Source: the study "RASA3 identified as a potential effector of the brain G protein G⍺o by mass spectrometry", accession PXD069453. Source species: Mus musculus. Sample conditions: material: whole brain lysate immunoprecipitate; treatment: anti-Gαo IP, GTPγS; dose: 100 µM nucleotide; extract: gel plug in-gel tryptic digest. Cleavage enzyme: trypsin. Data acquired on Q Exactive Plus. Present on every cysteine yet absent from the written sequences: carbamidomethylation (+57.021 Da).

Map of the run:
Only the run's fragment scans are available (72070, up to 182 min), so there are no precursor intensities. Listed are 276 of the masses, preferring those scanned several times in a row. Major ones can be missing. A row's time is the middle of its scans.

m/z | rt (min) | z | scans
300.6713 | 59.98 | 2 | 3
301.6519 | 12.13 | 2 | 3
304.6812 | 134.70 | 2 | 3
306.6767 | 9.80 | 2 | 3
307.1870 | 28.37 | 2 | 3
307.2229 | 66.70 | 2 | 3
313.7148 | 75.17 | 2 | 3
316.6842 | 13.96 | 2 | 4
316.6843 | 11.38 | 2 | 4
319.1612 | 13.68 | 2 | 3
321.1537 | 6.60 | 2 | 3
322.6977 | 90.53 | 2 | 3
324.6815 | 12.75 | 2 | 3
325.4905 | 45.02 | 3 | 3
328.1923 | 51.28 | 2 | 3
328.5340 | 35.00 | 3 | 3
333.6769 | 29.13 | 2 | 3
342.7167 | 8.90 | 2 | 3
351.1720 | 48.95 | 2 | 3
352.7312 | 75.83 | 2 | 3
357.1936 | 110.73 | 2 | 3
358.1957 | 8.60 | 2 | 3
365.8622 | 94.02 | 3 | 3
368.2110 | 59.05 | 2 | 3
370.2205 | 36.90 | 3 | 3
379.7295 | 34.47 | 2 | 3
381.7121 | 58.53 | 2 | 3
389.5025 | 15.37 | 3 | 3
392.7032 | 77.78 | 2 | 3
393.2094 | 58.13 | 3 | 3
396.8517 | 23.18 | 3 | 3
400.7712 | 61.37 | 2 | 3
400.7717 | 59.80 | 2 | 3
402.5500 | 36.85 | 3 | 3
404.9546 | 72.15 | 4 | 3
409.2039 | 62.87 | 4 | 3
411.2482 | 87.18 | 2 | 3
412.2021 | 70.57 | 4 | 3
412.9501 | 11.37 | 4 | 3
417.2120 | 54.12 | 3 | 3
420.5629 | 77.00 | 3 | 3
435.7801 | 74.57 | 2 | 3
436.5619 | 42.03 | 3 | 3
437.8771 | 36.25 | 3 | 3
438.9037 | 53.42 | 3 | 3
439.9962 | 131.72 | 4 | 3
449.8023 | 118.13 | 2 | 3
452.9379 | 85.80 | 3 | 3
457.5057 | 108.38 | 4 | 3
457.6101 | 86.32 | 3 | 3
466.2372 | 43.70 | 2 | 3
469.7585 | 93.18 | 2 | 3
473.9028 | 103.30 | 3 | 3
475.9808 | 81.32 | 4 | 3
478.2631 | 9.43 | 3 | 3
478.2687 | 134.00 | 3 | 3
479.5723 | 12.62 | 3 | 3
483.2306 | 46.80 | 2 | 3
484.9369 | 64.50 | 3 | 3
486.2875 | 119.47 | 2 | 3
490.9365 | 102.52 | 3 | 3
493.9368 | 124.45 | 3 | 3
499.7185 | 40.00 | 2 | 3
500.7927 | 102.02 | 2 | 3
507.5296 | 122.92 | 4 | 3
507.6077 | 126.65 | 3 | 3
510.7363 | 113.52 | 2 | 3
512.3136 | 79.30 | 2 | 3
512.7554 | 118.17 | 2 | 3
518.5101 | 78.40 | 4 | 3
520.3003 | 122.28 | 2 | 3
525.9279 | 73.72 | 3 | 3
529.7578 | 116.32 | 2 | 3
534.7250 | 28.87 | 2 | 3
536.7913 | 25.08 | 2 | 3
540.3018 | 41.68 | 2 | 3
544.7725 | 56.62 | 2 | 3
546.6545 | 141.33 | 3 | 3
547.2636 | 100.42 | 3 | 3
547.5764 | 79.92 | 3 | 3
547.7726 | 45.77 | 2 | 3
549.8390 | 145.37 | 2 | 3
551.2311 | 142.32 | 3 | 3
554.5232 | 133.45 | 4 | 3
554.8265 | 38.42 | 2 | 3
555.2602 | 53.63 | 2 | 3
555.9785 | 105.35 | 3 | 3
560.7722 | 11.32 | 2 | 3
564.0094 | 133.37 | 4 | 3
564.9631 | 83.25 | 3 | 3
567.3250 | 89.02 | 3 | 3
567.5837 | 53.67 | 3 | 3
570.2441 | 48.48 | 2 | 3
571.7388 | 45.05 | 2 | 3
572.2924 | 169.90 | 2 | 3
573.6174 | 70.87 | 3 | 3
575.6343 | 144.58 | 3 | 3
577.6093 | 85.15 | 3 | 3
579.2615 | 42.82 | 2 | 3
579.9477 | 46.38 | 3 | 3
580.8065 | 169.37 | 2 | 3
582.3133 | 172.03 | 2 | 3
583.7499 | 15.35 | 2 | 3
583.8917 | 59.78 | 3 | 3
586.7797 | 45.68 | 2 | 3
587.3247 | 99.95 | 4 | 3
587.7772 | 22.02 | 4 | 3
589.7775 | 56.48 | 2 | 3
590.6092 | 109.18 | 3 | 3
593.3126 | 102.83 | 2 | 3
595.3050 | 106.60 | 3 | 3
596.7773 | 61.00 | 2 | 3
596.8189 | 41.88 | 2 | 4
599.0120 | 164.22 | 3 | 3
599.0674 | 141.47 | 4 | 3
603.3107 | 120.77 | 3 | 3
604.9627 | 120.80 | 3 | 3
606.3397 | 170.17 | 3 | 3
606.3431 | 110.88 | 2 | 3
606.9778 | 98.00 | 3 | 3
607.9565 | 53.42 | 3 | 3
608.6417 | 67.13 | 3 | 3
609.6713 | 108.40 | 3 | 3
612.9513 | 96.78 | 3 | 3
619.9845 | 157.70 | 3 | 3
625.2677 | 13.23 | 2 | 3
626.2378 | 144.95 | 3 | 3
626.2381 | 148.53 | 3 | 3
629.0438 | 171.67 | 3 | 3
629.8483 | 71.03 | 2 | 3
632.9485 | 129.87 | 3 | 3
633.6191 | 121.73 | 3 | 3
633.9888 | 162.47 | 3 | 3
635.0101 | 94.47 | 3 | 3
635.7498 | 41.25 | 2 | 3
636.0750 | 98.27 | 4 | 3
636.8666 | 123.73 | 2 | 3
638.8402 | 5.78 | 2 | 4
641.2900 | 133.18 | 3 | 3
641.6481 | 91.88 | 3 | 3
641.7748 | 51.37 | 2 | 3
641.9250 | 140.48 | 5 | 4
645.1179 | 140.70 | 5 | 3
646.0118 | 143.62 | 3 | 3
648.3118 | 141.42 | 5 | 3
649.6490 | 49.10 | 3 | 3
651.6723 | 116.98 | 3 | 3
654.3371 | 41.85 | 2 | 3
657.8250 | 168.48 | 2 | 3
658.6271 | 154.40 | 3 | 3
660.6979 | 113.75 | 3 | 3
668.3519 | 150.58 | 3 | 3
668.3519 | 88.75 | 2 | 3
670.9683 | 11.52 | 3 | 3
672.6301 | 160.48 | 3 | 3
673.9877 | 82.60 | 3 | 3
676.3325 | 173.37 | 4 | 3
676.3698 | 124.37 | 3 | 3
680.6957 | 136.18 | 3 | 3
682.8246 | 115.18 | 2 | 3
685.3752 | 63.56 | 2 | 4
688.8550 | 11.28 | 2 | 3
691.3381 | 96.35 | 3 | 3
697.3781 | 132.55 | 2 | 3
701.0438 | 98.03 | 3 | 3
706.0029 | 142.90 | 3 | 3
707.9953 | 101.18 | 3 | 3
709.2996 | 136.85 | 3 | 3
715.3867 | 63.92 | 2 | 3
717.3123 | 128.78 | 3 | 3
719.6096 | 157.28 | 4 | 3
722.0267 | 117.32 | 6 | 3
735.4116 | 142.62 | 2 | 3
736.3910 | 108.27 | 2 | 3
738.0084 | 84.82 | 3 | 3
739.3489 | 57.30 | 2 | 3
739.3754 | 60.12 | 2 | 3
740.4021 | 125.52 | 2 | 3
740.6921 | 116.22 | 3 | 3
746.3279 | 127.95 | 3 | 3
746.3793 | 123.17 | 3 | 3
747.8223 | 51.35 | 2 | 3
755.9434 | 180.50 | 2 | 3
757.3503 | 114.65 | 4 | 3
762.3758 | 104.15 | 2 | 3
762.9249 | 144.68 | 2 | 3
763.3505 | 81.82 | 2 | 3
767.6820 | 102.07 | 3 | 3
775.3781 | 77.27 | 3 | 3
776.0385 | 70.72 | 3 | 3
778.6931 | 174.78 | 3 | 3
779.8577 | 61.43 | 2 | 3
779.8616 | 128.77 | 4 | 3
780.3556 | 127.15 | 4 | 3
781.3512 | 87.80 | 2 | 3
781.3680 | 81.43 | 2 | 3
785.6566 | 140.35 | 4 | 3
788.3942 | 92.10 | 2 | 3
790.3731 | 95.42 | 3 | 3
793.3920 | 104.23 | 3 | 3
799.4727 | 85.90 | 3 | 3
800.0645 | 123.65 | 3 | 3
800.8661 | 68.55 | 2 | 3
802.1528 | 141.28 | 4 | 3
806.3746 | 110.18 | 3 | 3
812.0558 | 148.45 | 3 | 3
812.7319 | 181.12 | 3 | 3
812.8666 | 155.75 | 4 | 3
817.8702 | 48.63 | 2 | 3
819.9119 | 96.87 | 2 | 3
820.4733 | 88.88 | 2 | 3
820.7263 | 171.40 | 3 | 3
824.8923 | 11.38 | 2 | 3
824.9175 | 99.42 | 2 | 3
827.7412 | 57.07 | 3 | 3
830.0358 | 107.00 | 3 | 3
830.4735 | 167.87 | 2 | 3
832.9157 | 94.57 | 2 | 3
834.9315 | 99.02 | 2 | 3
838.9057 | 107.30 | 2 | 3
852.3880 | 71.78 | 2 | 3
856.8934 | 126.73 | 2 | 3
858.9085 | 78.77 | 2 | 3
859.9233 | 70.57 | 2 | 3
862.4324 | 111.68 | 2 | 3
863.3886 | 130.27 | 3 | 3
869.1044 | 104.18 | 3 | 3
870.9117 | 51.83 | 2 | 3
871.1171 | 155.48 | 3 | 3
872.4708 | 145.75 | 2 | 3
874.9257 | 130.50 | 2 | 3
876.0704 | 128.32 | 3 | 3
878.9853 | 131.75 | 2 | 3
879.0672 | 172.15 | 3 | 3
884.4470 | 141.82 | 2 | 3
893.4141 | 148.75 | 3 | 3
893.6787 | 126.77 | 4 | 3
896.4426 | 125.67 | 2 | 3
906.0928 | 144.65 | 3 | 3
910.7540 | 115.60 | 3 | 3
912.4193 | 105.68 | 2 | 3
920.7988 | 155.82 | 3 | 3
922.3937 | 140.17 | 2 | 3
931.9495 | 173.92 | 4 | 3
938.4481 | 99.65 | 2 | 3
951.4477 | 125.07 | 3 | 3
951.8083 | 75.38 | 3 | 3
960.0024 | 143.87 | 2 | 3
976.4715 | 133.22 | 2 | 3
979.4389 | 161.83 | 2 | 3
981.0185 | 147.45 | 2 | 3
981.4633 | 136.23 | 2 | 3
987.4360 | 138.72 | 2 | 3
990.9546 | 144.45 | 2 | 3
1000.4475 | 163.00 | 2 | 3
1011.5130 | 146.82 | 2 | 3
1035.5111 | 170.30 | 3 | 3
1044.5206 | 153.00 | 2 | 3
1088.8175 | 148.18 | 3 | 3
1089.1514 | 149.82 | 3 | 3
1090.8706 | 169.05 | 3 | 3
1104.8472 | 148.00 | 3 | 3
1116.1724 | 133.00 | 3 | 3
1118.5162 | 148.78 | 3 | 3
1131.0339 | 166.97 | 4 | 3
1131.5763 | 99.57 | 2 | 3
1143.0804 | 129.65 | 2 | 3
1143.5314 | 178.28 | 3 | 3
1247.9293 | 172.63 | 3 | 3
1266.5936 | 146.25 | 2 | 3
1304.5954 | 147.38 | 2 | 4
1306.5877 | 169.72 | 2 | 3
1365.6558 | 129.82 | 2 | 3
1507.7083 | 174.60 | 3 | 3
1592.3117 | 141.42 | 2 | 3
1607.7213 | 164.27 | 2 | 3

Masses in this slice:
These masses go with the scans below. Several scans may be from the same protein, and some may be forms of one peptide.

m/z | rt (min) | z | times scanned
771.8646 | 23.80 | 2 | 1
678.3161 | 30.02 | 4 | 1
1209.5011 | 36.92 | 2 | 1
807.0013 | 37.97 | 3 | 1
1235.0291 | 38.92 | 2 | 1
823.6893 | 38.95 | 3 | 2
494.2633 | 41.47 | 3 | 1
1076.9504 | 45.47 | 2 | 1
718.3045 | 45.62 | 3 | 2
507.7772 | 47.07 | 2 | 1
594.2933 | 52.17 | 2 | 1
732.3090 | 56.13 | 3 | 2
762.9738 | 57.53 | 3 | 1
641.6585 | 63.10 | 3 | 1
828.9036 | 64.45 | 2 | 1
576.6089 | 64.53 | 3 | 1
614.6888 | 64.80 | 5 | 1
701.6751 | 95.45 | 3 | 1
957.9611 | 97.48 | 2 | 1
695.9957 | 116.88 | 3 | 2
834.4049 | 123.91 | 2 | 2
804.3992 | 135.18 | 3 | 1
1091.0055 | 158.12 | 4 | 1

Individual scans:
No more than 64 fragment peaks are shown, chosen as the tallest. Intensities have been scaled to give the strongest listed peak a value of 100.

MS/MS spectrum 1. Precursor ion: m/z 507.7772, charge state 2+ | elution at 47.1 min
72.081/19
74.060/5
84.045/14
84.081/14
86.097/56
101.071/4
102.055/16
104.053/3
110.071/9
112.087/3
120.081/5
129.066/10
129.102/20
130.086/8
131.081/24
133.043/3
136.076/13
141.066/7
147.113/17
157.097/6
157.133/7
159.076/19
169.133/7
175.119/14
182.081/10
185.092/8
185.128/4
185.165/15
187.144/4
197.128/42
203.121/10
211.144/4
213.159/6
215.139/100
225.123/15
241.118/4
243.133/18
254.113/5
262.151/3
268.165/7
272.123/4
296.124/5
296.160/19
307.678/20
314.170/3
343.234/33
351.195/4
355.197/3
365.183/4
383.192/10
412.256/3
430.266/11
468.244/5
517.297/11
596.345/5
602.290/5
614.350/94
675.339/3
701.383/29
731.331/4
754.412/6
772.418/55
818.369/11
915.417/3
Peptide: EIASPSSPVK (0.99)
From: Ankyrin-2 (Ank2, Q8C8R3)
Assigned peaks: imm(V) = 72.081, imm(E-H2O) = 84.045, imm(K-NH3) = 84.081, imm(L/I) = 86.097, a1 = 102.055, y1-H2O = 129.102, y1-NH3 = 130.086, AS-CO internal = 131.081, AS-H2O internal = 141.066, y1 = 147.113, SP-CO internal = 157.097, IA-CO internal = 157.133, AS internal = 159.076, PV-CO internal = 169.133, SP internal = 185.092, IA internal = 185.128, PV internal = 197.128, a2 = 215.139, b2-H2O = 225.123, b2 = 243.133, SPS-H2O internal = 254.113, SPS internal = 272.123, b3-H2O = 296.160, y6^2 = 307.678, b3 = 314.170, y3 = 343.234, y7^2 = 351.195, b4-H2O = 383.192, y4-H2O = 412.256, y4 = 430.266, PSSPV internal = 468.244, y5 = 517.297, y6-H2O = 596.345, y6 = 614.350, y7 = 701.383, y8-H2O = 754.412, y8 = 772.418

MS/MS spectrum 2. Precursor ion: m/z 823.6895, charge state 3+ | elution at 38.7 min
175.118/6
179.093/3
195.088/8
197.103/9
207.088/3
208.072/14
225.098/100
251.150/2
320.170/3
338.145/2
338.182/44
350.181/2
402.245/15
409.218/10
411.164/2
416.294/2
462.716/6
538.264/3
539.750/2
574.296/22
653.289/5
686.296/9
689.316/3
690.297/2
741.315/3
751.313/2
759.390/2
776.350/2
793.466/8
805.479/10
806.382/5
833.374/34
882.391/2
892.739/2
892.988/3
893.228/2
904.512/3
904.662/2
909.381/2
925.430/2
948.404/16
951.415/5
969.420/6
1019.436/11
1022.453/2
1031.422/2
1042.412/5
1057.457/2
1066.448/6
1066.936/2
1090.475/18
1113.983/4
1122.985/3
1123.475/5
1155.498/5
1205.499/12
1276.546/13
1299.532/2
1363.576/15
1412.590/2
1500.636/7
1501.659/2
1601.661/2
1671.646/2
Peptide: SHLAEDSQTHSADAADGSDGDLNR (0.99)
From: Ankyrin-2 (Ank2, Q8C8R3)
Assigned peaks: y1 = 175.118, a2 = 197.103, b2-H2O = 207.088, b2 = 225.098, HL internal = 251.150, b3-H2O = 320.170, b3 = 338.182, y3 = 402.245, b4 = 409.218, HSAD internal = 411.164, b5 = 538.264, y5 = 574.296, b6 = 653.289, y6 = 689.316, b13^2 = 690.297, y7 = 776.350, y8 = 833.374, y9 = 948.404, b9-H2O = 951.415, b9 = 969.420, y10 = 1019.436, y21^2 = 1066.448, y11 = 1090.475, y22-H2O^2 = 1113.983, y22^2 = 1122.985, y12 = 1205.499, y13 = 1276.546, y14 = 1363.576, y15 = 1500.636, y16 = 1601.661

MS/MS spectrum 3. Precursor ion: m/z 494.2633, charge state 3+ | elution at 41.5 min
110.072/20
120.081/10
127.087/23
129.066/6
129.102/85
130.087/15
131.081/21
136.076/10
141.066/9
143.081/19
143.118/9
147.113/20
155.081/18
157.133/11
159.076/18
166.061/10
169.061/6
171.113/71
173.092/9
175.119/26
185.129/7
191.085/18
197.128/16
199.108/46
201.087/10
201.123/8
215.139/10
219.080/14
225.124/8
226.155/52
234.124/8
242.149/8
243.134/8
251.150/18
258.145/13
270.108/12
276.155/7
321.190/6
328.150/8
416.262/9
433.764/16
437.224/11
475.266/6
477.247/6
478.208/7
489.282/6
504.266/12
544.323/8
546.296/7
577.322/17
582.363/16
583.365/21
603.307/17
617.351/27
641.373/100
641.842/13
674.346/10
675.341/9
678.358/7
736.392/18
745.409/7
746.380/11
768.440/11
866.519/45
Peptide: [+26.0157]-TAEGTEPKPQGAIR (0.70)
From: Ankyrin-2 (Ank2, Q8C8R3), if the peptide is right
Assigned peaks: a2 = 171.113, y1 = 175.119, b2 = 199.108, GAI internal = 242.149, y6^2 = 321.190, b3 = 328.150, y4 = 416.262, y8^2 = 433.764, y9-H2O^2 = 489.282, y5 = 544.323, y11^2 = 577.322, y6 = 641.373, y12^2 = 641.842, y8 = 866.519

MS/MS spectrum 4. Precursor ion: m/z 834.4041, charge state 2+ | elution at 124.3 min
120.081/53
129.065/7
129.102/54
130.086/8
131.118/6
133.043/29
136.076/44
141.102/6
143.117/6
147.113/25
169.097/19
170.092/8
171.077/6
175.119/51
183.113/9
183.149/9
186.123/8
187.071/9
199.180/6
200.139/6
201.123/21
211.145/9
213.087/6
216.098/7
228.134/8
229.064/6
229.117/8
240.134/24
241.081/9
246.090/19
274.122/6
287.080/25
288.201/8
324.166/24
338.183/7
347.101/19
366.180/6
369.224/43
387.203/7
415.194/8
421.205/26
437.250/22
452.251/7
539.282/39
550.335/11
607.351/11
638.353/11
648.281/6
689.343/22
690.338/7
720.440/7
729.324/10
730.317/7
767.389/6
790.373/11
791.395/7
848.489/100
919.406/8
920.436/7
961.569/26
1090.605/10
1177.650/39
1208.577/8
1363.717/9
Peptide: GSCGESQ[+0.9840]LPLVSSAFK (0.98)
From: Ankyrin-2 (Ank2, Q8C8R3)
Assigned peaks: imm(F) = 120.081, y1-H2O = 129.102, y1-NH3 = 130.086, imm(C(cam)) = 133.043, y1 = 147.113, b3-H2O = 287.080, CGE internal = 347.101, y4 = 452.251, y5 = 539.282, y6 = 638.353, y8 = 848.489, y9 = 961.569, y10 = 1090.605, y11 = 1177.650, y13 = 1363.717

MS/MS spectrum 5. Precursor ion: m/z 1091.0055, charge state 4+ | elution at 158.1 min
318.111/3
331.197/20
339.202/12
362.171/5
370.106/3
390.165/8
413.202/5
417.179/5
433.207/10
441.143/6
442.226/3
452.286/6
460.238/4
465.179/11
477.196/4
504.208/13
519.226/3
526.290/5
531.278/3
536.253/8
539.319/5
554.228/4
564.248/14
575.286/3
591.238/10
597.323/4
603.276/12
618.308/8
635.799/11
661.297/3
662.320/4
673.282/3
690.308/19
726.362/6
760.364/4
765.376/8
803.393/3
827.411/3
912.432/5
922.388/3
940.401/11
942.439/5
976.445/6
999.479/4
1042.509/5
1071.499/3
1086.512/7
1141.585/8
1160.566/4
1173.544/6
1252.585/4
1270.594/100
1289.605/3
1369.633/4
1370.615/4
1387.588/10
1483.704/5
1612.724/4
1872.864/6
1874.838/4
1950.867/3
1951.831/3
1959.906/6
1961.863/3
Peptide: FAMDVPVSELAETDENSDPQIISPYENVPSSSFFSAEPSK (0.99)
From: Ankyrin-2 (Ank2, Q8C8R3)
Assigned peaks: AMD internal = 318.111, y3 = 331.197, PQI internal = 339.202, PYE internal = 390.165, PVSE internal = 413.202, AMDV internal = 417.179, y4-H2O = 442.226, PQII internal = 452.286, y4 = 460.238, b4 = 465.179, SPYE internal = 477.196, PYEN internal = 504.208, y5 = 531.278, a5 = 536.253, PQIIS internal = 539.319, b5 = 564.248, PVSELA internal = 597.323, PYENV internal = 603.276, y6 = 618.308, y12^2 = 635.799, b6 = 661.297, b7 = 760.364, y7 = 765.376, y8 = 912.432, b9 = 976.445, y9 = 999.479, y10 = 1086.512, b11 = 1160.566, y11 = 1173.544, y12-H2O = 1252.585, y12 = 1270.594, b12 = 1289.605, y14 = 1483.704, y15 = 1612.724, y17 = 1872.864, y18 = 1959.906

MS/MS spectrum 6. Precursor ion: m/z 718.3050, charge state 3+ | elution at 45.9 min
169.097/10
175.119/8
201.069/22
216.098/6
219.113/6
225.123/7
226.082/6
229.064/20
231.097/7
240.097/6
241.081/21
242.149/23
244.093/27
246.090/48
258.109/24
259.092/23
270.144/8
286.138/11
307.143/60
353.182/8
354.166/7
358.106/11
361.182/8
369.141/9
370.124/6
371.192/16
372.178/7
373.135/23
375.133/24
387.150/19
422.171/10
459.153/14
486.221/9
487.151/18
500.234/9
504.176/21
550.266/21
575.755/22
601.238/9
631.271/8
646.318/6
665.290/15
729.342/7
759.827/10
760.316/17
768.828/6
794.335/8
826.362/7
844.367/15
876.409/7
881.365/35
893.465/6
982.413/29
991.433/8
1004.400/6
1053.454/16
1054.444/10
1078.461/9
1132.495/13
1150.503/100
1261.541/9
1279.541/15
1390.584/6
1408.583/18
Peptide: MNEEIQEEPATSEDKDCK (0.99)
From: Ankyrin-2 (Ank2, Q8C8R3)
Assigned peaks: PA internal = 169.097, NE-CO internal = 216.098, NE-H2O internal = 226.082, b2-NH3 = 229.064, EE-CO internal = 231.097, QE-H2O internal = 240.097, EE-H2O internal = 241.081, IQ internal = 242.149, NE internal = 244.093, b2 = 246.090, QE internal = 258.109, EE internal = 259.092, PAT internal = 270.144, y2 = 307.143, EIQ-H2O internal = 353.182, EEI-H2O internal = 354.166, b3-NH3 = 358.106, QEE-H2O internal = 369.141, EIQ internal = 371.192, EEI internal = 372.178, NEE internal = 373.135, b3 = 375.133, QEE internal = 387.150, y3 = 422.171, NEEI internal = 486.221, b4-NH3 = 487.151, EEIQ internal = 500.234, b4 = 504.176, y4 = 550.266, y10^2 = 575.755, y11-H2O^2 = 631.271, y5 = 665.290, y13-H2O^2 = 759.827, y13-NH3^2 = 760.316, y13^2 = 768.828, y6 = 794.335, y7 = 881.365, y8 = 982.413, y9 = 1053.454, y10-H2O = 1132.495, y10 = 1150.503, y11-H2O = 1261.541, y11 = 1279.541, y12-H2O = 1390.584, y12 = 1408.583

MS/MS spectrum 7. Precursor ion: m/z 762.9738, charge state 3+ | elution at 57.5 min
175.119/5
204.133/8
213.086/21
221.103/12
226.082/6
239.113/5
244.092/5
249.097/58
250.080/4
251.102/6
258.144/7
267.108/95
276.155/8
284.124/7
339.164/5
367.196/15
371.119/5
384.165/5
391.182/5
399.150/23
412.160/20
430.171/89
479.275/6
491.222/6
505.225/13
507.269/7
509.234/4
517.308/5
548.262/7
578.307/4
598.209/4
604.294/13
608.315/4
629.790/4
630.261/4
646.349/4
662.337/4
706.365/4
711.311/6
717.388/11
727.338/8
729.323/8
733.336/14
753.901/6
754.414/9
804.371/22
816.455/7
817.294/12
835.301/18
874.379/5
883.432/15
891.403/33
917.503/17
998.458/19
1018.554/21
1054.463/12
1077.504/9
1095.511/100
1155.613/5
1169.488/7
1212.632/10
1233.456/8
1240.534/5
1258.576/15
Peptide: QDGSSSASDPDADYSAEVNDEK (0.99)
From: Ankyrin-2 (Ank2, Q8C8R3)
Assigned peaks: b2-H2O = 226.082, b2 = 244.092, y2-H2O = 258.144, y2 = 276.155, PDA internal = 284.124, b4-NH3 = 371.119, y3 = 391.182, DPDA internal = 399.150, y4 = 505.225, y5 = 604.294, y6 = 733.336, y7 = 804.371, b9-H2O = 817.294, b9 = 835.301, y8-NH3 = 874.379, y8 = 891.403, y9 = 1054.463, y10 = 1169.488, b13 = 1233.456, y11 = 1240.534

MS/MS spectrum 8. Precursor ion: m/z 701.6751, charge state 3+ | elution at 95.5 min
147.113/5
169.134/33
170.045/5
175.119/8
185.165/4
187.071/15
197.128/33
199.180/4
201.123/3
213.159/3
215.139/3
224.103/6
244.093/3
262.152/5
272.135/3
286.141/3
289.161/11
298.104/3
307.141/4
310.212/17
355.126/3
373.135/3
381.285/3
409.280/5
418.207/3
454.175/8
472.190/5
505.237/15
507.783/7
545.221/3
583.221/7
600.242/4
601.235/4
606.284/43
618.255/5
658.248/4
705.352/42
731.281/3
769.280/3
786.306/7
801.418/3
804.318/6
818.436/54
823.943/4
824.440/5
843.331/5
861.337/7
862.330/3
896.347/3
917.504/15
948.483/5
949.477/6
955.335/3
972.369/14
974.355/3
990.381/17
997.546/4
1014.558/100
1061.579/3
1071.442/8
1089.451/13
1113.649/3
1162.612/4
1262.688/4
Peptide: QMAGTEGEGEVPVLVTSENR (0.99)
From: Ankyrin-2 (Ank2, Q8C8R3)
Assigned peaks: VP-CO internal = 169.134, y1 = 175.119, VL-CO internal = 185.165, EG internal = 187.071, VP internal = 197.128, VT internal = 201.123, VL internal = 213.159, EN internal = 244.093, y2-NH3 = 272.135, GEV internal = 286.141, y2 = 289.161, PVL internal = 310.212, EGEG internal = 373.135, VPVL internal = 409.280, y3 = 418.207, b5-NH3 = 472.190, y4 = 505.237, y9^2 = 507.783, b6-H2O = 600.242, y5 = 606.284, b6 = 618.255, b7-NH3 = 658.248, y6 = 705.352, b8-H2O = 786.306, b8 = 804.318, y7 = 818.436, b9-H2O = 843.331, b9 = 861.337, y8 = 917.504, b10-H2O = 972.369, b10 = 990.381, y9 = 1014.558, b11-H2O = 1071.442, b11 = 1089.451

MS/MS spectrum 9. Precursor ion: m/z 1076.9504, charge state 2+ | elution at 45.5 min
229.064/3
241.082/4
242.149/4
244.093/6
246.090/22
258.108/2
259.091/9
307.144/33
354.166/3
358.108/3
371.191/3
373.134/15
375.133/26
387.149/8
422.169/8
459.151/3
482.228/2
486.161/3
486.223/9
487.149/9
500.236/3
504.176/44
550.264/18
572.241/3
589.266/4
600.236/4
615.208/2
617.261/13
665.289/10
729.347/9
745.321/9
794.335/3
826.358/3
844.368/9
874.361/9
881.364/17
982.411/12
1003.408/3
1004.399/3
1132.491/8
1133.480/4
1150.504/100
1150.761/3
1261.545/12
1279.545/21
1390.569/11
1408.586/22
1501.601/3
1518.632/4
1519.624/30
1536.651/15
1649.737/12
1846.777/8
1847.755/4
Same neutral mass as scan 6, at another charge and at about the same time. Shared peaks include scan 6's y4, y5, y6, y7, y8, y10, y11 and y12.
Peptide: MNEEIQEEPATSEDKDCK (0.99)
From: Ankyrin-2 (Ank2, Q8C8R3)
Assigned peaks: b2-NH3 = 229.064, EE-H2O internal = 241.082, IQ internal = 242.149, NE internal = 244.093, b2 = 246.090, QE internal = 258.108, EE internal = 259.091, y2 = 307.144, b3-NH3 = 358.108, EIQ internal = 371.191, NEE internal = 373.134, b3 = 375.133, QEE internal = 387.149, y3 = 422.169, b4-H2O = 486.161, NEEI internal = 486.223, b4-NH3 = 487.149, EEIQ internal = 500.236, b4 = 504.176, y4 = 550.264, a5 = 589.266, b5-NH3 = 600.236, b5 = 617.261, y5 = 665.289, b6 = 745.321, y6 = 794.335, b7 = 874.361, y7 = 881.364, y8 = 982.411, b8 = 1003.408, y10-H2O = 1132.491, y10-NH3 = 1133.480, y10 = 1150.504, y11-H2O = 1261.545, y11 = 1279.545, y12-H2O = 1390.569, y12 = 1408.586, y13-H2O = 1518.632, y13-NH3 = 1519.624, y13 = 1536.651, y14 = 1649.737, b16 = 1846.777

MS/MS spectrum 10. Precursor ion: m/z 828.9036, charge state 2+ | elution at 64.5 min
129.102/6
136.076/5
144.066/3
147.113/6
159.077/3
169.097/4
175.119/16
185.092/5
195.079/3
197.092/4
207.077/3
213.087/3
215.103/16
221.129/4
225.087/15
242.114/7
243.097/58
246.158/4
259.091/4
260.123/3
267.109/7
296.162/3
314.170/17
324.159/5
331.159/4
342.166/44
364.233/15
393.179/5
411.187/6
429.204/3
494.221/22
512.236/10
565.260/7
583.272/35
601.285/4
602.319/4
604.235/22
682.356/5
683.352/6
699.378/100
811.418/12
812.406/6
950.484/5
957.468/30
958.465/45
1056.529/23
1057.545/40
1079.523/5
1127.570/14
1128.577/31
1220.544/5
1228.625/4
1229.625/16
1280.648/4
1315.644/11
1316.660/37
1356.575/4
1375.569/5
Peptide: [+42.0106]-EAVSTAVEEPPTTQR (0.80)
From: Ankyrin-2 (Ank2, Q8C8R3), if the peptide is right
Assigned peaks: a1 = 144.066, y1 = 175.119, a2 = 215.103, b2-H2O = 225.087, STA-H2O internal = 242.114, b2 = 243.097, EE internal = 259.091, STA internal = 260.123, PPT internal = 296.162, a3 = 314.170, b3-H2O = 324.159, TTQ internal = 331.159, b3 = 342.166, b4-H2O = 411.187, b4 = 429.204, b5-H2O = 512.236, b6-H2O = 583.272, b6 = 601.285, y5 = 602.319, y6-NH3 = 682.356, y6 = 699.378, y8 = 957.468, y9 = 1056.529, y10 = 1127.570, y11 = 1228.625, y12 = 1315.644

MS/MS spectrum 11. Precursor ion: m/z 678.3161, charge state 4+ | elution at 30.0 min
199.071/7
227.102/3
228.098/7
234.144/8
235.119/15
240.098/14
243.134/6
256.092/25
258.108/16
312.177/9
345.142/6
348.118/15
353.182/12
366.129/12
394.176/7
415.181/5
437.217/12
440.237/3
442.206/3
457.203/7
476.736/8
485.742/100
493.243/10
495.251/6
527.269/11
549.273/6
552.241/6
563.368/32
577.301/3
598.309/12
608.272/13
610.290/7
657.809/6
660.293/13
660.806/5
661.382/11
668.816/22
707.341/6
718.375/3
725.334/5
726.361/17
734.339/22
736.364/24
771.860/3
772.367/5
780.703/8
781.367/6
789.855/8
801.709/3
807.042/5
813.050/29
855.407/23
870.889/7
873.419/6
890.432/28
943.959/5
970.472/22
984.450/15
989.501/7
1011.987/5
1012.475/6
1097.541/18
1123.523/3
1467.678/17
Peptide: GSEPSTEHSQKEVTQDPHKDVCSK (0.99)
From: Ankyrin-2 (Ank2, Q8C8R3)
Assigned peaks: EP internal = 227.102, y2 = 234.144, PH internal = 235.119, b3-H2O = 256.092, TQD internal = 345.142, y3 = 394.176, EPST internal = 415.181, y7^2 = 437.217, y8-H2O^2 = 476.736, y8^2 = 485.742, y4 = 493.243, PSTEH internal = 552.241, y5 = 608.272, y11^2 = 657.809, y12^2 = 707.341, y6 = 736.364, y13^2 = 771.860, y13^2 M+1 = 772.367, y20^3 = 780.703, y21^3 = 813.050, y7-H2O = 855.407, b16^2 = 870.889, y7 = 873.419, y8 = 970.472, y17^2 = 1011.987

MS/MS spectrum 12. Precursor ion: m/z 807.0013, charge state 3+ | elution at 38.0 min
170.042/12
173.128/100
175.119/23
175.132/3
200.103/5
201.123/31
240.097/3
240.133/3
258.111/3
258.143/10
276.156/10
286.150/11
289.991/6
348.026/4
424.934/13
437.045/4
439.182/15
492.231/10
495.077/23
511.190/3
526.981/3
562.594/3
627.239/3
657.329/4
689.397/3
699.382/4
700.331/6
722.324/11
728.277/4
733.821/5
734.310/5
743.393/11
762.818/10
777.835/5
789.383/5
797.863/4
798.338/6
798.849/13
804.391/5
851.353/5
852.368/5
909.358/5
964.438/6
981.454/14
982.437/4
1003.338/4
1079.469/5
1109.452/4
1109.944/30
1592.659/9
Peptide: TVSGEESHCESHDLETESEQ[+0.9840]K (0.90)
From: Ankyrin-2 (Ank2, Q8C8R3)
Assigned peaks: a2 = 173.128, b2 = 201.123, y2-H2O = 258.143, y2 = 276.156, y4 = 492.231, y6 = 722.324, b13^2 = 728.277, y7 = 851.353, y8 = 964.438, y9 = 1079.469, y19^2 = 1109.944, y13 = 1592.659

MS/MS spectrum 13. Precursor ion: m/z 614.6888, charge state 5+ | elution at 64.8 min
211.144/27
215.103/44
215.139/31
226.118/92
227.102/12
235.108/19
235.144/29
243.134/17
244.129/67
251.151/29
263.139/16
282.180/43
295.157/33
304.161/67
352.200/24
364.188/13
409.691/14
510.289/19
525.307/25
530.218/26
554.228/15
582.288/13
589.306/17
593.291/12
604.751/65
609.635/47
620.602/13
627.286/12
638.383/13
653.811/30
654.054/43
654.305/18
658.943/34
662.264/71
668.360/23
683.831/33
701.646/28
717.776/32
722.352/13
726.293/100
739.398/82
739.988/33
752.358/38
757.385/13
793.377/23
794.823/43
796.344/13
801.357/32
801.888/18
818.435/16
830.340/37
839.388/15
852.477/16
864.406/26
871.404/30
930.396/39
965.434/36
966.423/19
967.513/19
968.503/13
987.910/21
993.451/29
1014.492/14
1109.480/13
Peptide: DVDKPLAIDKDSLAHQDTCENDREER (0.99)
From: Ankyrin-2 (Ank2, Q8C8R3)
Assigned peaks: PL internal = 211.144, b2 = 215.103, DK internal = 244.129, PLA internal = 282.180, y4^2 = 295.157, y2 = 304.161, y6^2 = 409.691, PLAID internal = 510.289, y12^3 = 530.218, y8^2 = 554.228, y4 = 589.306, y9^2 = 604.751, y15^3 = 620.602, PLAIDK internal = 638.383, y16^3 = 658.943, y10^2 = 662.264, b6 = 668.360, y17^3 = 701.646, y11-NH3^2 = 717.776, y11^2 = 726.293, b7 = 739.398, y18^3 = 739.988, y12^2 = 794.823, y20^3 = 801.357, y13^2 = 830.340, b8 = 852.477, y22^3 = 871.404, y15^2 = 930.396, b9 = 967.513, y16^2 = 987.910, y18^2 = 1109.480

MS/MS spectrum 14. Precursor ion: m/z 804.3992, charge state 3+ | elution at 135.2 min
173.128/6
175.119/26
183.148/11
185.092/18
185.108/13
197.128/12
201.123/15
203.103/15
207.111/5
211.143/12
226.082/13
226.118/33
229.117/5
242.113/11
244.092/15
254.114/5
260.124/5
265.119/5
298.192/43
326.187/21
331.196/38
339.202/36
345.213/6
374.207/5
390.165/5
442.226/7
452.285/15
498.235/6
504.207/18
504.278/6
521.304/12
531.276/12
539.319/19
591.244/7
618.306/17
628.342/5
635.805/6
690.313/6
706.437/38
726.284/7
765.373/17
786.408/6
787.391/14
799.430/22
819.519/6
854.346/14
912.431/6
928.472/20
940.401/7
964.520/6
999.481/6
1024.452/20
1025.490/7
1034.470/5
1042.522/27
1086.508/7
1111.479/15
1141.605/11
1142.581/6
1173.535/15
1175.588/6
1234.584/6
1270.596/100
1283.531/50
Relative to scan 5, this peptide measures about 1949.82 Da lighter. Recurring here: scan 5's y6, y7, y8, y9, y10, y11, y12 and y12^2.
Peptide: PQIISPYENVPSSSFFSAEPSK (0.99)
From: Ankyrin-2 (Ank2, Q8C8R3)
Assigned peaks: IS-CO internal = 173.128, SP internal = 185.092, VP internal = 197.128, IS internal = 201.123, EN-H2O internal = 226.082, b2 = 226.118, EN internal = 244.092, y3 = 331.196, b3 = 339.202, PYE internal = 390.165, y4-H2O = 442.226, b4 = 452.285, PYEN internal = 504.207, b5-H2O = 521.304, y5 = 531.276, b5 = 539.319, y6 = 618.306, y12^2 = 635.805, y7 = 765.373, b7 = 799.430, y8 = 912.431, b8 = 928.472, y9 = 999.481, b9-NH3 = 1025.490, b9 = 1042.522, y10 = 1086.508, b10 = 1141.605, y11 = 1173.535, y12 = 1270.596

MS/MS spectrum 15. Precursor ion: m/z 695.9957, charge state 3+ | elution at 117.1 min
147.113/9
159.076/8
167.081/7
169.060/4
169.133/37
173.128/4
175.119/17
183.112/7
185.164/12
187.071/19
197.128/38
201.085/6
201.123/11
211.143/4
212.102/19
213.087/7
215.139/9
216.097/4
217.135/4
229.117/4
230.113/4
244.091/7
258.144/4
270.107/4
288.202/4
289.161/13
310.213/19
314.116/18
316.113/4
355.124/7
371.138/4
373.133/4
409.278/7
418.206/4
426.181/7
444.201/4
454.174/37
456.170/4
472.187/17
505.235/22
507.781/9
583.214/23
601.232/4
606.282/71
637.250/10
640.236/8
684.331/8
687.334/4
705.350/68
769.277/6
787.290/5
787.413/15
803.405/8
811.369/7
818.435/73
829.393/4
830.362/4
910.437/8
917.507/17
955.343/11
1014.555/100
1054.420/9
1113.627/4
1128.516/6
Against scan 8, this peptide measures about 17.04 Da lighter. Recurring here: scan 8's y3, y4, y5, y6, y7, y8, y9 and y9^2. Shifted by that mass: that scan's b6 to 601.232, b8 to 787.290.
Peptide: [-17.0265]-QMAGTEGEGEVPVLVTSENR (0.99)
From: Ankyrin-2 (Ank2, Q8C8R3)
Assigned peaks: GT internal = 159.076, EG-H2O internal = 169.060, VP-CO internal = 169.133, VT-CO internal = 173.128, y1 = 175.119, VT-H2O internal = 183.112, EG internal = 187.071, VP internal = 197.128, VT internal = 201.123, AGT-H2O internal = 212.102, EN-CO internal = 216.097, EV internal = 229.117, AGT internal = 230.113, EN internal = 244.091, y2 = 289.161, PVL internal = 310.213, b3 = 314.116, EGE internal = 316.113, b4 = 371.138, EGEG internal = 373.133, VPVL internal = 409.278, y3 = 418.206, b5-H2O = 454.174, b5 = 472.187, y4 = 505.235, y9^2 = 507.781, b6-H2O = 583.214, b6 = 601.232, y5 = 606.282, b7-H2O = 640.236, y6-H2O = 687.334, y6 = 705.350, b8-H2O = 769.277, b8 = 787.290, y7 = 818.435, y8 = 917.507, b10-H2O = 955.343, y9 = 1014.555, b11-H2O = 1054.420, y10 = 1113.627

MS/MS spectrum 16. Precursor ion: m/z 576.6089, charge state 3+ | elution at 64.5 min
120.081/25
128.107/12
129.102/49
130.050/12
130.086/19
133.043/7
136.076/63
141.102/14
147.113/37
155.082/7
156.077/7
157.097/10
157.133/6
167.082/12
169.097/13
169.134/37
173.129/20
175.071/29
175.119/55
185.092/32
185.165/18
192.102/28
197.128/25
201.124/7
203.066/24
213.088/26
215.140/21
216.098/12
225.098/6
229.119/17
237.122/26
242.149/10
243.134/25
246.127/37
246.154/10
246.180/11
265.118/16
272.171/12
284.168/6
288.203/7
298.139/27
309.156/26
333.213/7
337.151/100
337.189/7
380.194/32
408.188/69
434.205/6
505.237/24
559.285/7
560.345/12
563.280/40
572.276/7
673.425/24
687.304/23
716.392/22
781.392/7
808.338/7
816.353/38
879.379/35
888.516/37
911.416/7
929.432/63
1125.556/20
Peptide: DSLEASPVLEDNSSHK (0.99)
From: Ankyrin-2 (Ank2, Q8C8R3)
Assigned peaks: y1-H2O = 129.102, y1-NH3 = 130.086, y1 = 147.113, a2 = 175.071, b2 = 203.066, y2 = 284.168, b3-H2O = 298.139, y10^2 = 563.280, y5 = 572.276, y6 = 687.304, y7 = 816.353, y8-H2O = 911.416, y8 = 929.432, y10 = 1125.556

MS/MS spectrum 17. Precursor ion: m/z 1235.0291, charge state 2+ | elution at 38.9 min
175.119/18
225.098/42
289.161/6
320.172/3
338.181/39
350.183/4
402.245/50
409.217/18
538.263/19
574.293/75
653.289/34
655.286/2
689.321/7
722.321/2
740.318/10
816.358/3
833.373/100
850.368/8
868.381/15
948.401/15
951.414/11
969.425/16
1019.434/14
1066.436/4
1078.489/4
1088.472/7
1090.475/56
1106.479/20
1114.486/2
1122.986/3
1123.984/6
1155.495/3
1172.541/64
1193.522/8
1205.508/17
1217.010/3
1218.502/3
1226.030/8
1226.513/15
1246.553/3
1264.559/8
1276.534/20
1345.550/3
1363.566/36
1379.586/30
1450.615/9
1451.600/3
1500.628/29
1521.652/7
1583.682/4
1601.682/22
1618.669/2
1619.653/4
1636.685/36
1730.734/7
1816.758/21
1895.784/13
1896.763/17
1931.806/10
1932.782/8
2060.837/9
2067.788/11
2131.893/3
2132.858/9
Same neutral mass as scan 2, at another charge and at about the same time. Recurring here: scan 2's y11, y12, y13, y14, y15, y16, y21^2 and y22^2.
Peptide: SHLAEDSQTHSADAADGSDGDLNR (0.99)
From: Ankyrin-2 (Ank2, Q8C8R3)
Assigned peaks: y1 = 175.119, b2 = 225.098, y2 = 289.161, b3-H2O = 320.172, b3 = 338.181, y3 = 402.245, b4 = 409.217, b5 = 538.263, y5 = 574.293, b6 = 653.289, y6 = 689.321, b7-H2O = 722.321, b7 = 740.318, y8-NH3 = 816.358, y8 = 833.373, b8-H2O = 850.368, b8 = 868.381, y9 = 948.401, b9-H2O = 951.414, b9 = 969.425, y10 = 1019.434, y21^2 = 1066.436, a10 = 1078.489, b10-H2O = 1088.472, y11 = 1090.475, b10 = 1106.479, y22-NH3^2 = 1114.486, y22^2 = 1122.986, b11 = 1193.522, y12 = 1205.508, parent-H2O^2 = 1226.030, parent-NH3^2 = 1226.513, b12-H2O = 1246.553, b12 = 1264.559, y13 = 1276.534, y14-H2O = 1345.550, y14 = 1363.566, b13 = 1379.586, b14 = 1450.615, y15 = 1500.628, b15 = 1521.652, y16-H2O = 1583.682, y16 = 1601.682, b16-H2O = 1618.669, b16-NH3 = 1619.653, b16 = 1636.685, y18 = 1816.758, b19 = 1895.784, y19 = 1931.806, y20 = 2060.837, b21 = 2067.788, y21 = 2131.893

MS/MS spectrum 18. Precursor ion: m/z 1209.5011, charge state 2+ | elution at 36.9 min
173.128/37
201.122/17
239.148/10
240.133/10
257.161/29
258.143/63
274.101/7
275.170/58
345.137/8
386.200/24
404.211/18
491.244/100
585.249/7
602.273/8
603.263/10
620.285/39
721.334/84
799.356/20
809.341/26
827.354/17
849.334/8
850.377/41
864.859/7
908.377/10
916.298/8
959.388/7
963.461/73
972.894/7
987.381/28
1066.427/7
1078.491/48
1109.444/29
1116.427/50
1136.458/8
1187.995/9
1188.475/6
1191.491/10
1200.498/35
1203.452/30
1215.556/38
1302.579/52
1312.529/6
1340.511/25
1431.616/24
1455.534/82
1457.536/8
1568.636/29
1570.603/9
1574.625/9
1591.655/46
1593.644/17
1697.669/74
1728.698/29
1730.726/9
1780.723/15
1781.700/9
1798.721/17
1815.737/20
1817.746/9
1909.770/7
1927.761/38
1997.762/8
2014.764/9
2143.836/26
Compared with scan 12, the neutral mass is about 0.99 Da lighter. Recurring here: scan 12's b2. Moved by the same mass: scan 12's y4 to 491.244, y6 to 721.334, y7 to 850.377, y8 to 963.461, y9 to 1078.491.
Peptide: TVSGEESHCESHDLETESEQK (0.99)
From: Ankyrin-2 (Ank2, Q8C8R3)
Assigned peaks: a2 = 173.128, b2 = 201.122, y2-H2O = 257.161, y2-NH3 = 258.143, SGE internal = 274.101, y2 = 275.170, SEQ internal = 345.137, y3-H2O = 386.200, y3 = 404.211, y4 = 491.244, b6-H2O = 585.249, y5-H2O = 602.273, b6 = 603.263, y5 = 620.285, y6 = 721.334, a8 = 799.356, b8-H2O = 809.341, b8 = 827.354, b15^2 = 849.334, y7 = 850.377, y14^2 = 864.859, y15^2 = 908.377, a9 = 959.388, y8 = 963.461, y16^2 = 972.894, b9 = 987.381, y9 = 1078.491, y19^2 = 1109.444, b10 = 1116.427, b20^2 = 1136.458, parent-H2O^2 = 1200.498, b11 = 1203.452, y10 = 1215.556, y11 = 1302.579, a12 = 1312.529, b12 = 1340.511, y12 = 1431.616, b13 = 1455.534, b14 = 1568.636, y13-NH3 = 1574.625, y13 = 1591.655, b15 = 1697.669, y14 = 1728.698, b16-H2O = 1780.723, b16 = 1798.721, y15 = 1815.737, b17-H2O = 1909.770, b17 = 1927.761, b18 = 2014.764, b19 = 2143.836

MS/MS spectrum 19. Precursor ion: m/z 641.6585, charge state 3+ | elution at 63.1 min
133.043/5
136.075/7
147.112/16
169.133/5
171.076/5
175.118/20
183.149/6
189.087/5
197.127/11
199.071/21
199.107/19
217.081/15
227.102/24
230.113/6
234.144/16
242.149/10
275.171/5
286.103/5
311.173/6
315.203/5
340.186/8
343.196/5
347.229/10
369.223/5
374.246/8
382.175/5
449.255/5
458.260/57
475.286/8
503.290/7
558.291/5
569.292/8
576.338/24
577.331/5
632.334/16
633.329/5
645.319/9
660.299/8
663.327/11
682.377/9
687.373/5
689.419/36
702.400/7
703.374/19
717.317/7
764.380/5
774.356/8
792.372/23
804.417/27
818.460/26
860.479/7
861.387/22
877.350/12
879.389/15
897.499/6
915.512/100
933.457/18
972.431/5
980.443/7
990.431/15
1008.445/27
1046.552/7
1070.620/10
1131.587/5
Peptide: KVSSSSSESEPELTQLSK (0.99)
From: Ankyrin-2 (Ank2, Q8C8R3)
Assigned peaks: y1 = 147.112, SE-CO internal = 189.087, SE-H2O internal = 199.071, EP-CO internal = 199.107, SE internal = 217.081, EP internal = 227.102, TQ internal = 230.113, y2 = 234.144, QL internal = 242.149, b3 = 315.203, PEL internal = 340.186, LTQ internal = 343.196, y3 = 347.229, y8-H2O^2 = 449.255, y8^2 = 458.260, y4 = 475.286, b6-H2O = 558.291, PELTQ internal = 569.292, y5 = 576.338, b7-H2O = 645.319, b7 = 663.327, PELTQL internal = 682.377, y6 = 689.419, a8 = 764.380, b8-H2O = 774.356, b8 = 792.372, y7 = 818.460, b9-H2O = 861.387, y8-H2O = 897.499, y8 = 915.512, b10-H2O = 990.431, b10 = 1008.445, y10 = 1131.587
Likely also present: KMEDGVGCLETAEEAKR (3+), giving y1 = 175.118, y4 = 503.290, y5 = 632.334, b6 = 660.299, y6 = 703.374, b7 = 717.317, y7 = 804.417, b8 = 877.350, y8 = 933.457, y9 = 1046.552

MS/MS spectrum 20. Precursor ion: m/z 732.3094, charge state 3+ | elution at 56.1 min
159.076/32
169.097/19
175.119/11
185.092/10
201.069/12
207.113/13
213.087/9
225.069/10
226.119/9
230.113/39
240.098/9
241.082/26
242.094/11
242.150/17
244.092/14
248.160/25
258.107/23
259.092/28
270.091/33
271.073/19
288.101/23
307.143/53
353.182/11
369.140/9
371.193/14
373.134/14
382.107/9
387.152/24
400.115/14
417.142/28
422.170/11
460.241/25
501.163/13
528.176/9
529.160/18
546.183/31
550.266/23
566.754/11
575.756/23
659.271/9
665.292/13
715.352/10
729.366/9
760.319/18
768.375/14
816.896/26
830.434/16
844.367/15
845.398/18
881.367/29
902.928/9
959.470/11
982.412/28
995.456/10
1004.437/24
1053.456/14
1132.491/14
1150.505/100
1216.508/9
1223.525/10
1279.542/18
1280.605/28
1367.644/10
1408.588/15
Compared with scan 6, this peptide measures about 42.01 Da heavier. Recurring here: scan 6's y5, y7, y8, y9, y10, y10^2, y11 and y12. Shifted by that mass: that scan's b2 to 288.101, b3 to 417.142, b4 to 546.183.
Peptide: [+42.0106]-MNEEIQEEPATSEDKDCK (0.60)
From: Ankyrin-2 (Ank2, Q8C8R3), if the peptide is right
Assigned peaks: PA internal = 169.097, QE-CO internal = 230.113, QE-H2O internal = 240.098, EE-H2O internal = 241.082, IQ internal = 242.150, NE internal = 244.092, QE internal = 258.107, EE internal = 259.092, b2-H2O = 270.091, b2-NH3 = 271.073, b2 = 288.101, y2 = 307.143, EIQ-H2O internal = 353.182, QEE-H2O internal = 369.140, EIQ internal = 371.193, NEE internal = 373.134, QEE internal = 387.152, b3-NH3 = 400.115, b3 = 417.142, y3 = 422.170, b4-H2O = 528.176, b4-NH3 = 529.160, b4 = 546.183, y4 = 550.266, y10-H2O^2 = 566.754, y10^2 = 575.756, b5 = 659.271, y5 = 665.292, y13-NH3^2 = 760.319, y7 = 881.367, y8 = 982.412, y9 = 1053.456, y10-H2O = 1132.491, y10 = 1150.505, y11 = 1279.542, y12 = 1408.588

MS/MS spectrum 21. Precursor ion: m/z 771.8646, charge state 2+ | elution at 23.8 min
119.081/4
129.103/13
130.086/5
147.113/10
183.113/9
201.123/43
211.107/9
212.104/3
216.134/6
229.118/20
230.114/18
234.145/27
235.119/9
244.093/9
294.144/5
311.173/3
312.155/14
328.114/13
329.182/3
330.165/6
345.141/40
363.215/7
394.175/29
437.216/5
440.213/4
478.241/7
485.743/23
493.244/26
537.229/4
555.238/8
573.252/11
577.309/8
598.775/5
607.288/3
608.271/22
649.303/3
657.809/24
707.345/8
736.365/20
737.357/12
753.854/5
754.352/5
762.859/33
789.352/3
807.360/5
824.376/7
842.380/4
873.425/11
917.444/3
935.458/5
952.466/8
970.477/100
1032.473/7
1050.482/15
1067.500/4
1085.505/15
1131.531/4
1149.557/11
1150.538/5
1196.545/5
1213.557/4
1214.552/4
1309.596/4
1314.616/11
Against scan 11, this peptide measures about 1167.52 Da lighter. Recurring here: that scan's y5, y6, y7, y7^2, y8, y8^2, y11^2 and y12^2.
Peptide: EVTQDPHKDVCSK (0.99)
From: Ankyrin-2 (Ank2, Q8C8R3)
Assigned peaks: y1-H2O = 129.103, y1-NH3 = 130.086, y1 = 147.113, a2 = 201.123, b2-H2O = 211.107, TQ-H2O internal = 212.104, y2-H2O = 216.134, b2 = 229.118, TQ internal = 230.114, y2 = 234.145, PH internal = 235.119, QD internal = 244.093, VTQ-H2O internal = 311.173, b3-H2O = 312.155, VTQ internal = 329.182, b3 = 330.165, TQD internal = 345.141, PHK internal = 363.215, y3 = 394.175, y7^2 = 437.216, b4-H2O = 440.213, DPHK internal = 478.241, y8^2 = 485.743, y4 = 493.244, b5-H2O = 555.238, b5 = 573.252, PHKDV internal = 577.309, y10-NH3^2 = 598.775, y10^2 = 607.288, y5 = 608.271, y11-NH3^2 = 649.303, y11^2 = 657.809, y12^2 = 707.345, y6 = 736.365, parent-H2O^2 = 762.859, b7-H2O = 789.352, b7 = 807.360, y7 = 873.425, b8-H2O = 917.444, b8 = 935.458, y8-H2O = 952.466, y8 = 970.477, b9-H2O = 1032.473, b9 = 1050.482, y9-H2O = 1067.500, y9 = 1085.505, b10 = 1149.557, y10-NH3 = 1196.545, y10 = 1213.557, y10 M+1 = 1214.552, b11 = 1309.596, y11 = 1314.616

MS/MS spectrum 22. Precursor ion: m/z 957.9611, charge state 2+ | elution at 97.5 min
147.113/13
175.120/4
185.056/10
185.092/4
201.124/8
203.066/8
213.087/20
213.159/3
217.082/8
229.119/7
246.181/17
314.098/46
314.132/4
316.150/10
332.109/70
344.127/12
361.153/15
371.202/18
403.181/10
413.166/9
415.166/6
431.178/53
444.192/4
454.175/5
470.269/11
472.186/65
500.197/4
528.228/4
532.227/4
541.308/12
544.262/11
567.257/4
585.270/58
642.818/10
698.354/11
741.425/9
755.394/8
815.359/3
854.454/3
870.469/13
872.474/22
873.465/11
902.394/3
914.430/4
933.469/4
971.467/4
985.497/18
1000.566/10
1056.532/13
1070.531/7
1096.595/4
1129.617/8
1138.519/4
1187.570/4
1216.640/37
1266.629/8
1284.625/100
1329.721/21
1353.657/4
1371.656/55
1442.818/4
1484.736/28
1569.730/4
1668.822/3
Peptide: DSEVLSPMADESLAVSHK (0.99)
From: Ankyrin-2 (Ank2, Q8C8R3)
Assigned peaks: y1 = 147.113, b2-H2O = 185.056, SP internal = 185.092, LS internal = 201.124, b2 = 203.066, VL internal = 213.159, SE internal = 217.082, EV internal = 229.119, b3-H2O = 314.098, SEV internal = 316.150, b3 = 332.109, y3 = 371.202, a4 = 403.181, b4-H2O = 413.166, PMAD internal = 415.166, b4 = 431.178, y4 = 470.269, y5 = 541.308, b5 = 544.262, y12^2 = 642.818, y7 = 741.425, y8 = 870.469, y9 = 985.497, y10 = 1056.532, y11 = 1187.570, y12 = 1284.625, y13-H2O = 1353.657, y13 = 1371.656, y14 = 1484.736

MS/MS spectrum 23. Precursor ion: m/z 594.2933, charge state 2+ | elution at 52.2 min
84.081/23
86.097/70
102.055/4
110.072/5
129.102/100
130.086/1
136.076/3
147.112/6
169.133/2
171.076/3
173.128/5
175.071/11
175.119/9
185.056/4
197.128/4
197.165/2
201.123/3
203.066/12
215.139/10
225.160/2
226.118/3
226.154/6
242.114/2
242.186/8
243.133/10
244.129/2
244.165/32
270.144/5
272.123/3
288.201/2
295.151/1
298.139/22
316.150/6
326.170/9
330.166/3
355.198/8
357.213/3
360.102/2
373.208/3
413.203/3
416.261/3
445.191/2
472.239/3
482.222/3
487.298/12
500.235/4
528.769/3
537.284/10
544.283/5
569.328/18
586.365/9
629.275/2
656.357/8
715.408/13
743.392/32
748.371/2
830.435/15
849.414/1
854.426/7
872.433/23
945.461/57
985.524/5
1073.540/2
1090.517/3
Peptide: DSLESSPVEPK (0.99)
From: Ankyrin-2 (Ank2, Q8C8R3)
Assigned peaks: imm(K-NH3) = 84.081, imm(L/I) = 86.097, imm(E) = 102.055, y1-H2O = 129.102, y1-NH3 = 130.086, y1 = 147.112, PV-CO internal = 169.133, SL-CO internal = 173.128, a2 = 175.071, b2-H2O = 185.056, PV internal = 197.128, SL internal = 201.123, b2 = 203.066, LE-CO internal = 215.139, y2-H2O = 226.154, LE internal = 243.133, y2 = 244.165, SSP internal = 272.123, b3-H2O = 298.139, b3 = 316.150, PVE internal = 326.170, SLE internal = 330.166, y3-H2O = 355.198, y3 = 373.208, SPVE internal = 413.203, b4 = 445.191, y5 = 569.328, y6 = 656.357, y7 = 743.392, y8-H2O = 854.426, y8 = 872.433, y9 = 985.524
Likely also present: LKDDEVAQLR (2+), giving y1 = 175.119, b2 = 242.186, y2 = 288.201, b3 = 357.213, y3 = 416.261, b4 = 472.239, y4 = 487.298, y5 = 586.365, y6 = 715.408, y7 = 830.435, y8 = 945.461

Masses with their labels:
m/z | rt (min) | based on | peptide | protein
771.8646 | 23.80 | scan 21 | EVTQDPHKDVCSK | Ank2
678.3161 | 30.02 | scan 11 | GSEPSTEHSQKEVTQDPHKDVCSK | Ank2
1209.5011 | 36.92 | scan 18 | TVSGEESHCESHDLETESEQK | Ank2
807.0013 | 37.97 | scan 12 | TVSGEESHCESHDLETESEQ[+0.9840]K | Ank2
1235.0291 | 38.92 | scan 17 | SHLAEDSQTHSADAADGSDGDLNR | Ank2
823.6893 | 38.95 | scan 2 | SHLAEDSQTHSADAADGSDGDLNR | Ank2
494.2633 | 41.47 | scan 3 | [+26.0157]-TAEGTEPKPQGAIR (uncertain) | Ank2, if the peptide is right
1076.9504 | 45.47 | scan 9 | MNEEIQEEPATSEDKDCK | Ank2
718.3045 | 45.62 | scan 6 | MNEEIQEEPATSEDKDCK | Ank2
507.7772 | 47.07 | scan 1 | EIASPSSPVK | Ank2
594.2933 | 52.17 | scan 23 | DSLESSPVEPK | Ank2
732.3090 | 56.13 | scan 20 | [+42.0106]-MNEEIQEEPATSEDKDCK (uncertain) | Ank2, if the peptide is right
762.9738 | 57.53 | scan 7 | QDGSSSASDPDADYSAEVNDEK | Ank2
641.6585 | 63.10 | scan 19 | KVSSSSSESEPELTQLSK | Ank2
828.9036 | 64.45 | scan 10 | [+42.0106]-EAVSTAVEEPPTTQR (uncertain) | Ank2, if the peptide is right
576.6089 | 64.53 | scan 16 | DSLEASPVLEDNSSHK | Ank2
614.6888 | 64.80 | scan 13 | DVDKPLAIDKDSLAHQDTCENDREER | Ank2
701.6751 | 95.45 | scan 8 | QMAGTEGEGEVPVLVTSENR | Ank2
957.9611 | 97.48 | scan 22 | DSEVLSPMADESLAVSHK | Ank2
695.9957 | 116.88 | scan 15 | [-17.0265]-QMAGTEGEGEVPVLVTSENR | Ank2
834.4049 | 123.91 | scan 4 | GSCGESQ[+0.9840]LPLVSSAFK | Ank2
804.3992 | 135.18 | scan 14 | PQIISPYENVPSSSFFSAEPSK | Ank2
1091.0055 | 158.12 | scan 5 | FAMDVPVSELAETDENSDPQIISPYENVPSSSFFSAEPSK | Ank2

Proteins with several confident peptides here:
- Scans 1, 2, 4, 5, 6, 7, 8, 9, 11, 12, 13, 14, 15, 16, 17, 18, 19, 21, 22 and 23: 16 peptides of Ankyrin-2 (Ank2, Q8C8R3). These scans cover residues 2262-2285, 2306-2321, 2376-2409, 2426-2436, 2576-2635, 2683-2724, 2760-2785, 2821-2830, 2861-2900 and 2937-2957 of its 3898 residues. Scans 3, 10 and 20 may belong here too.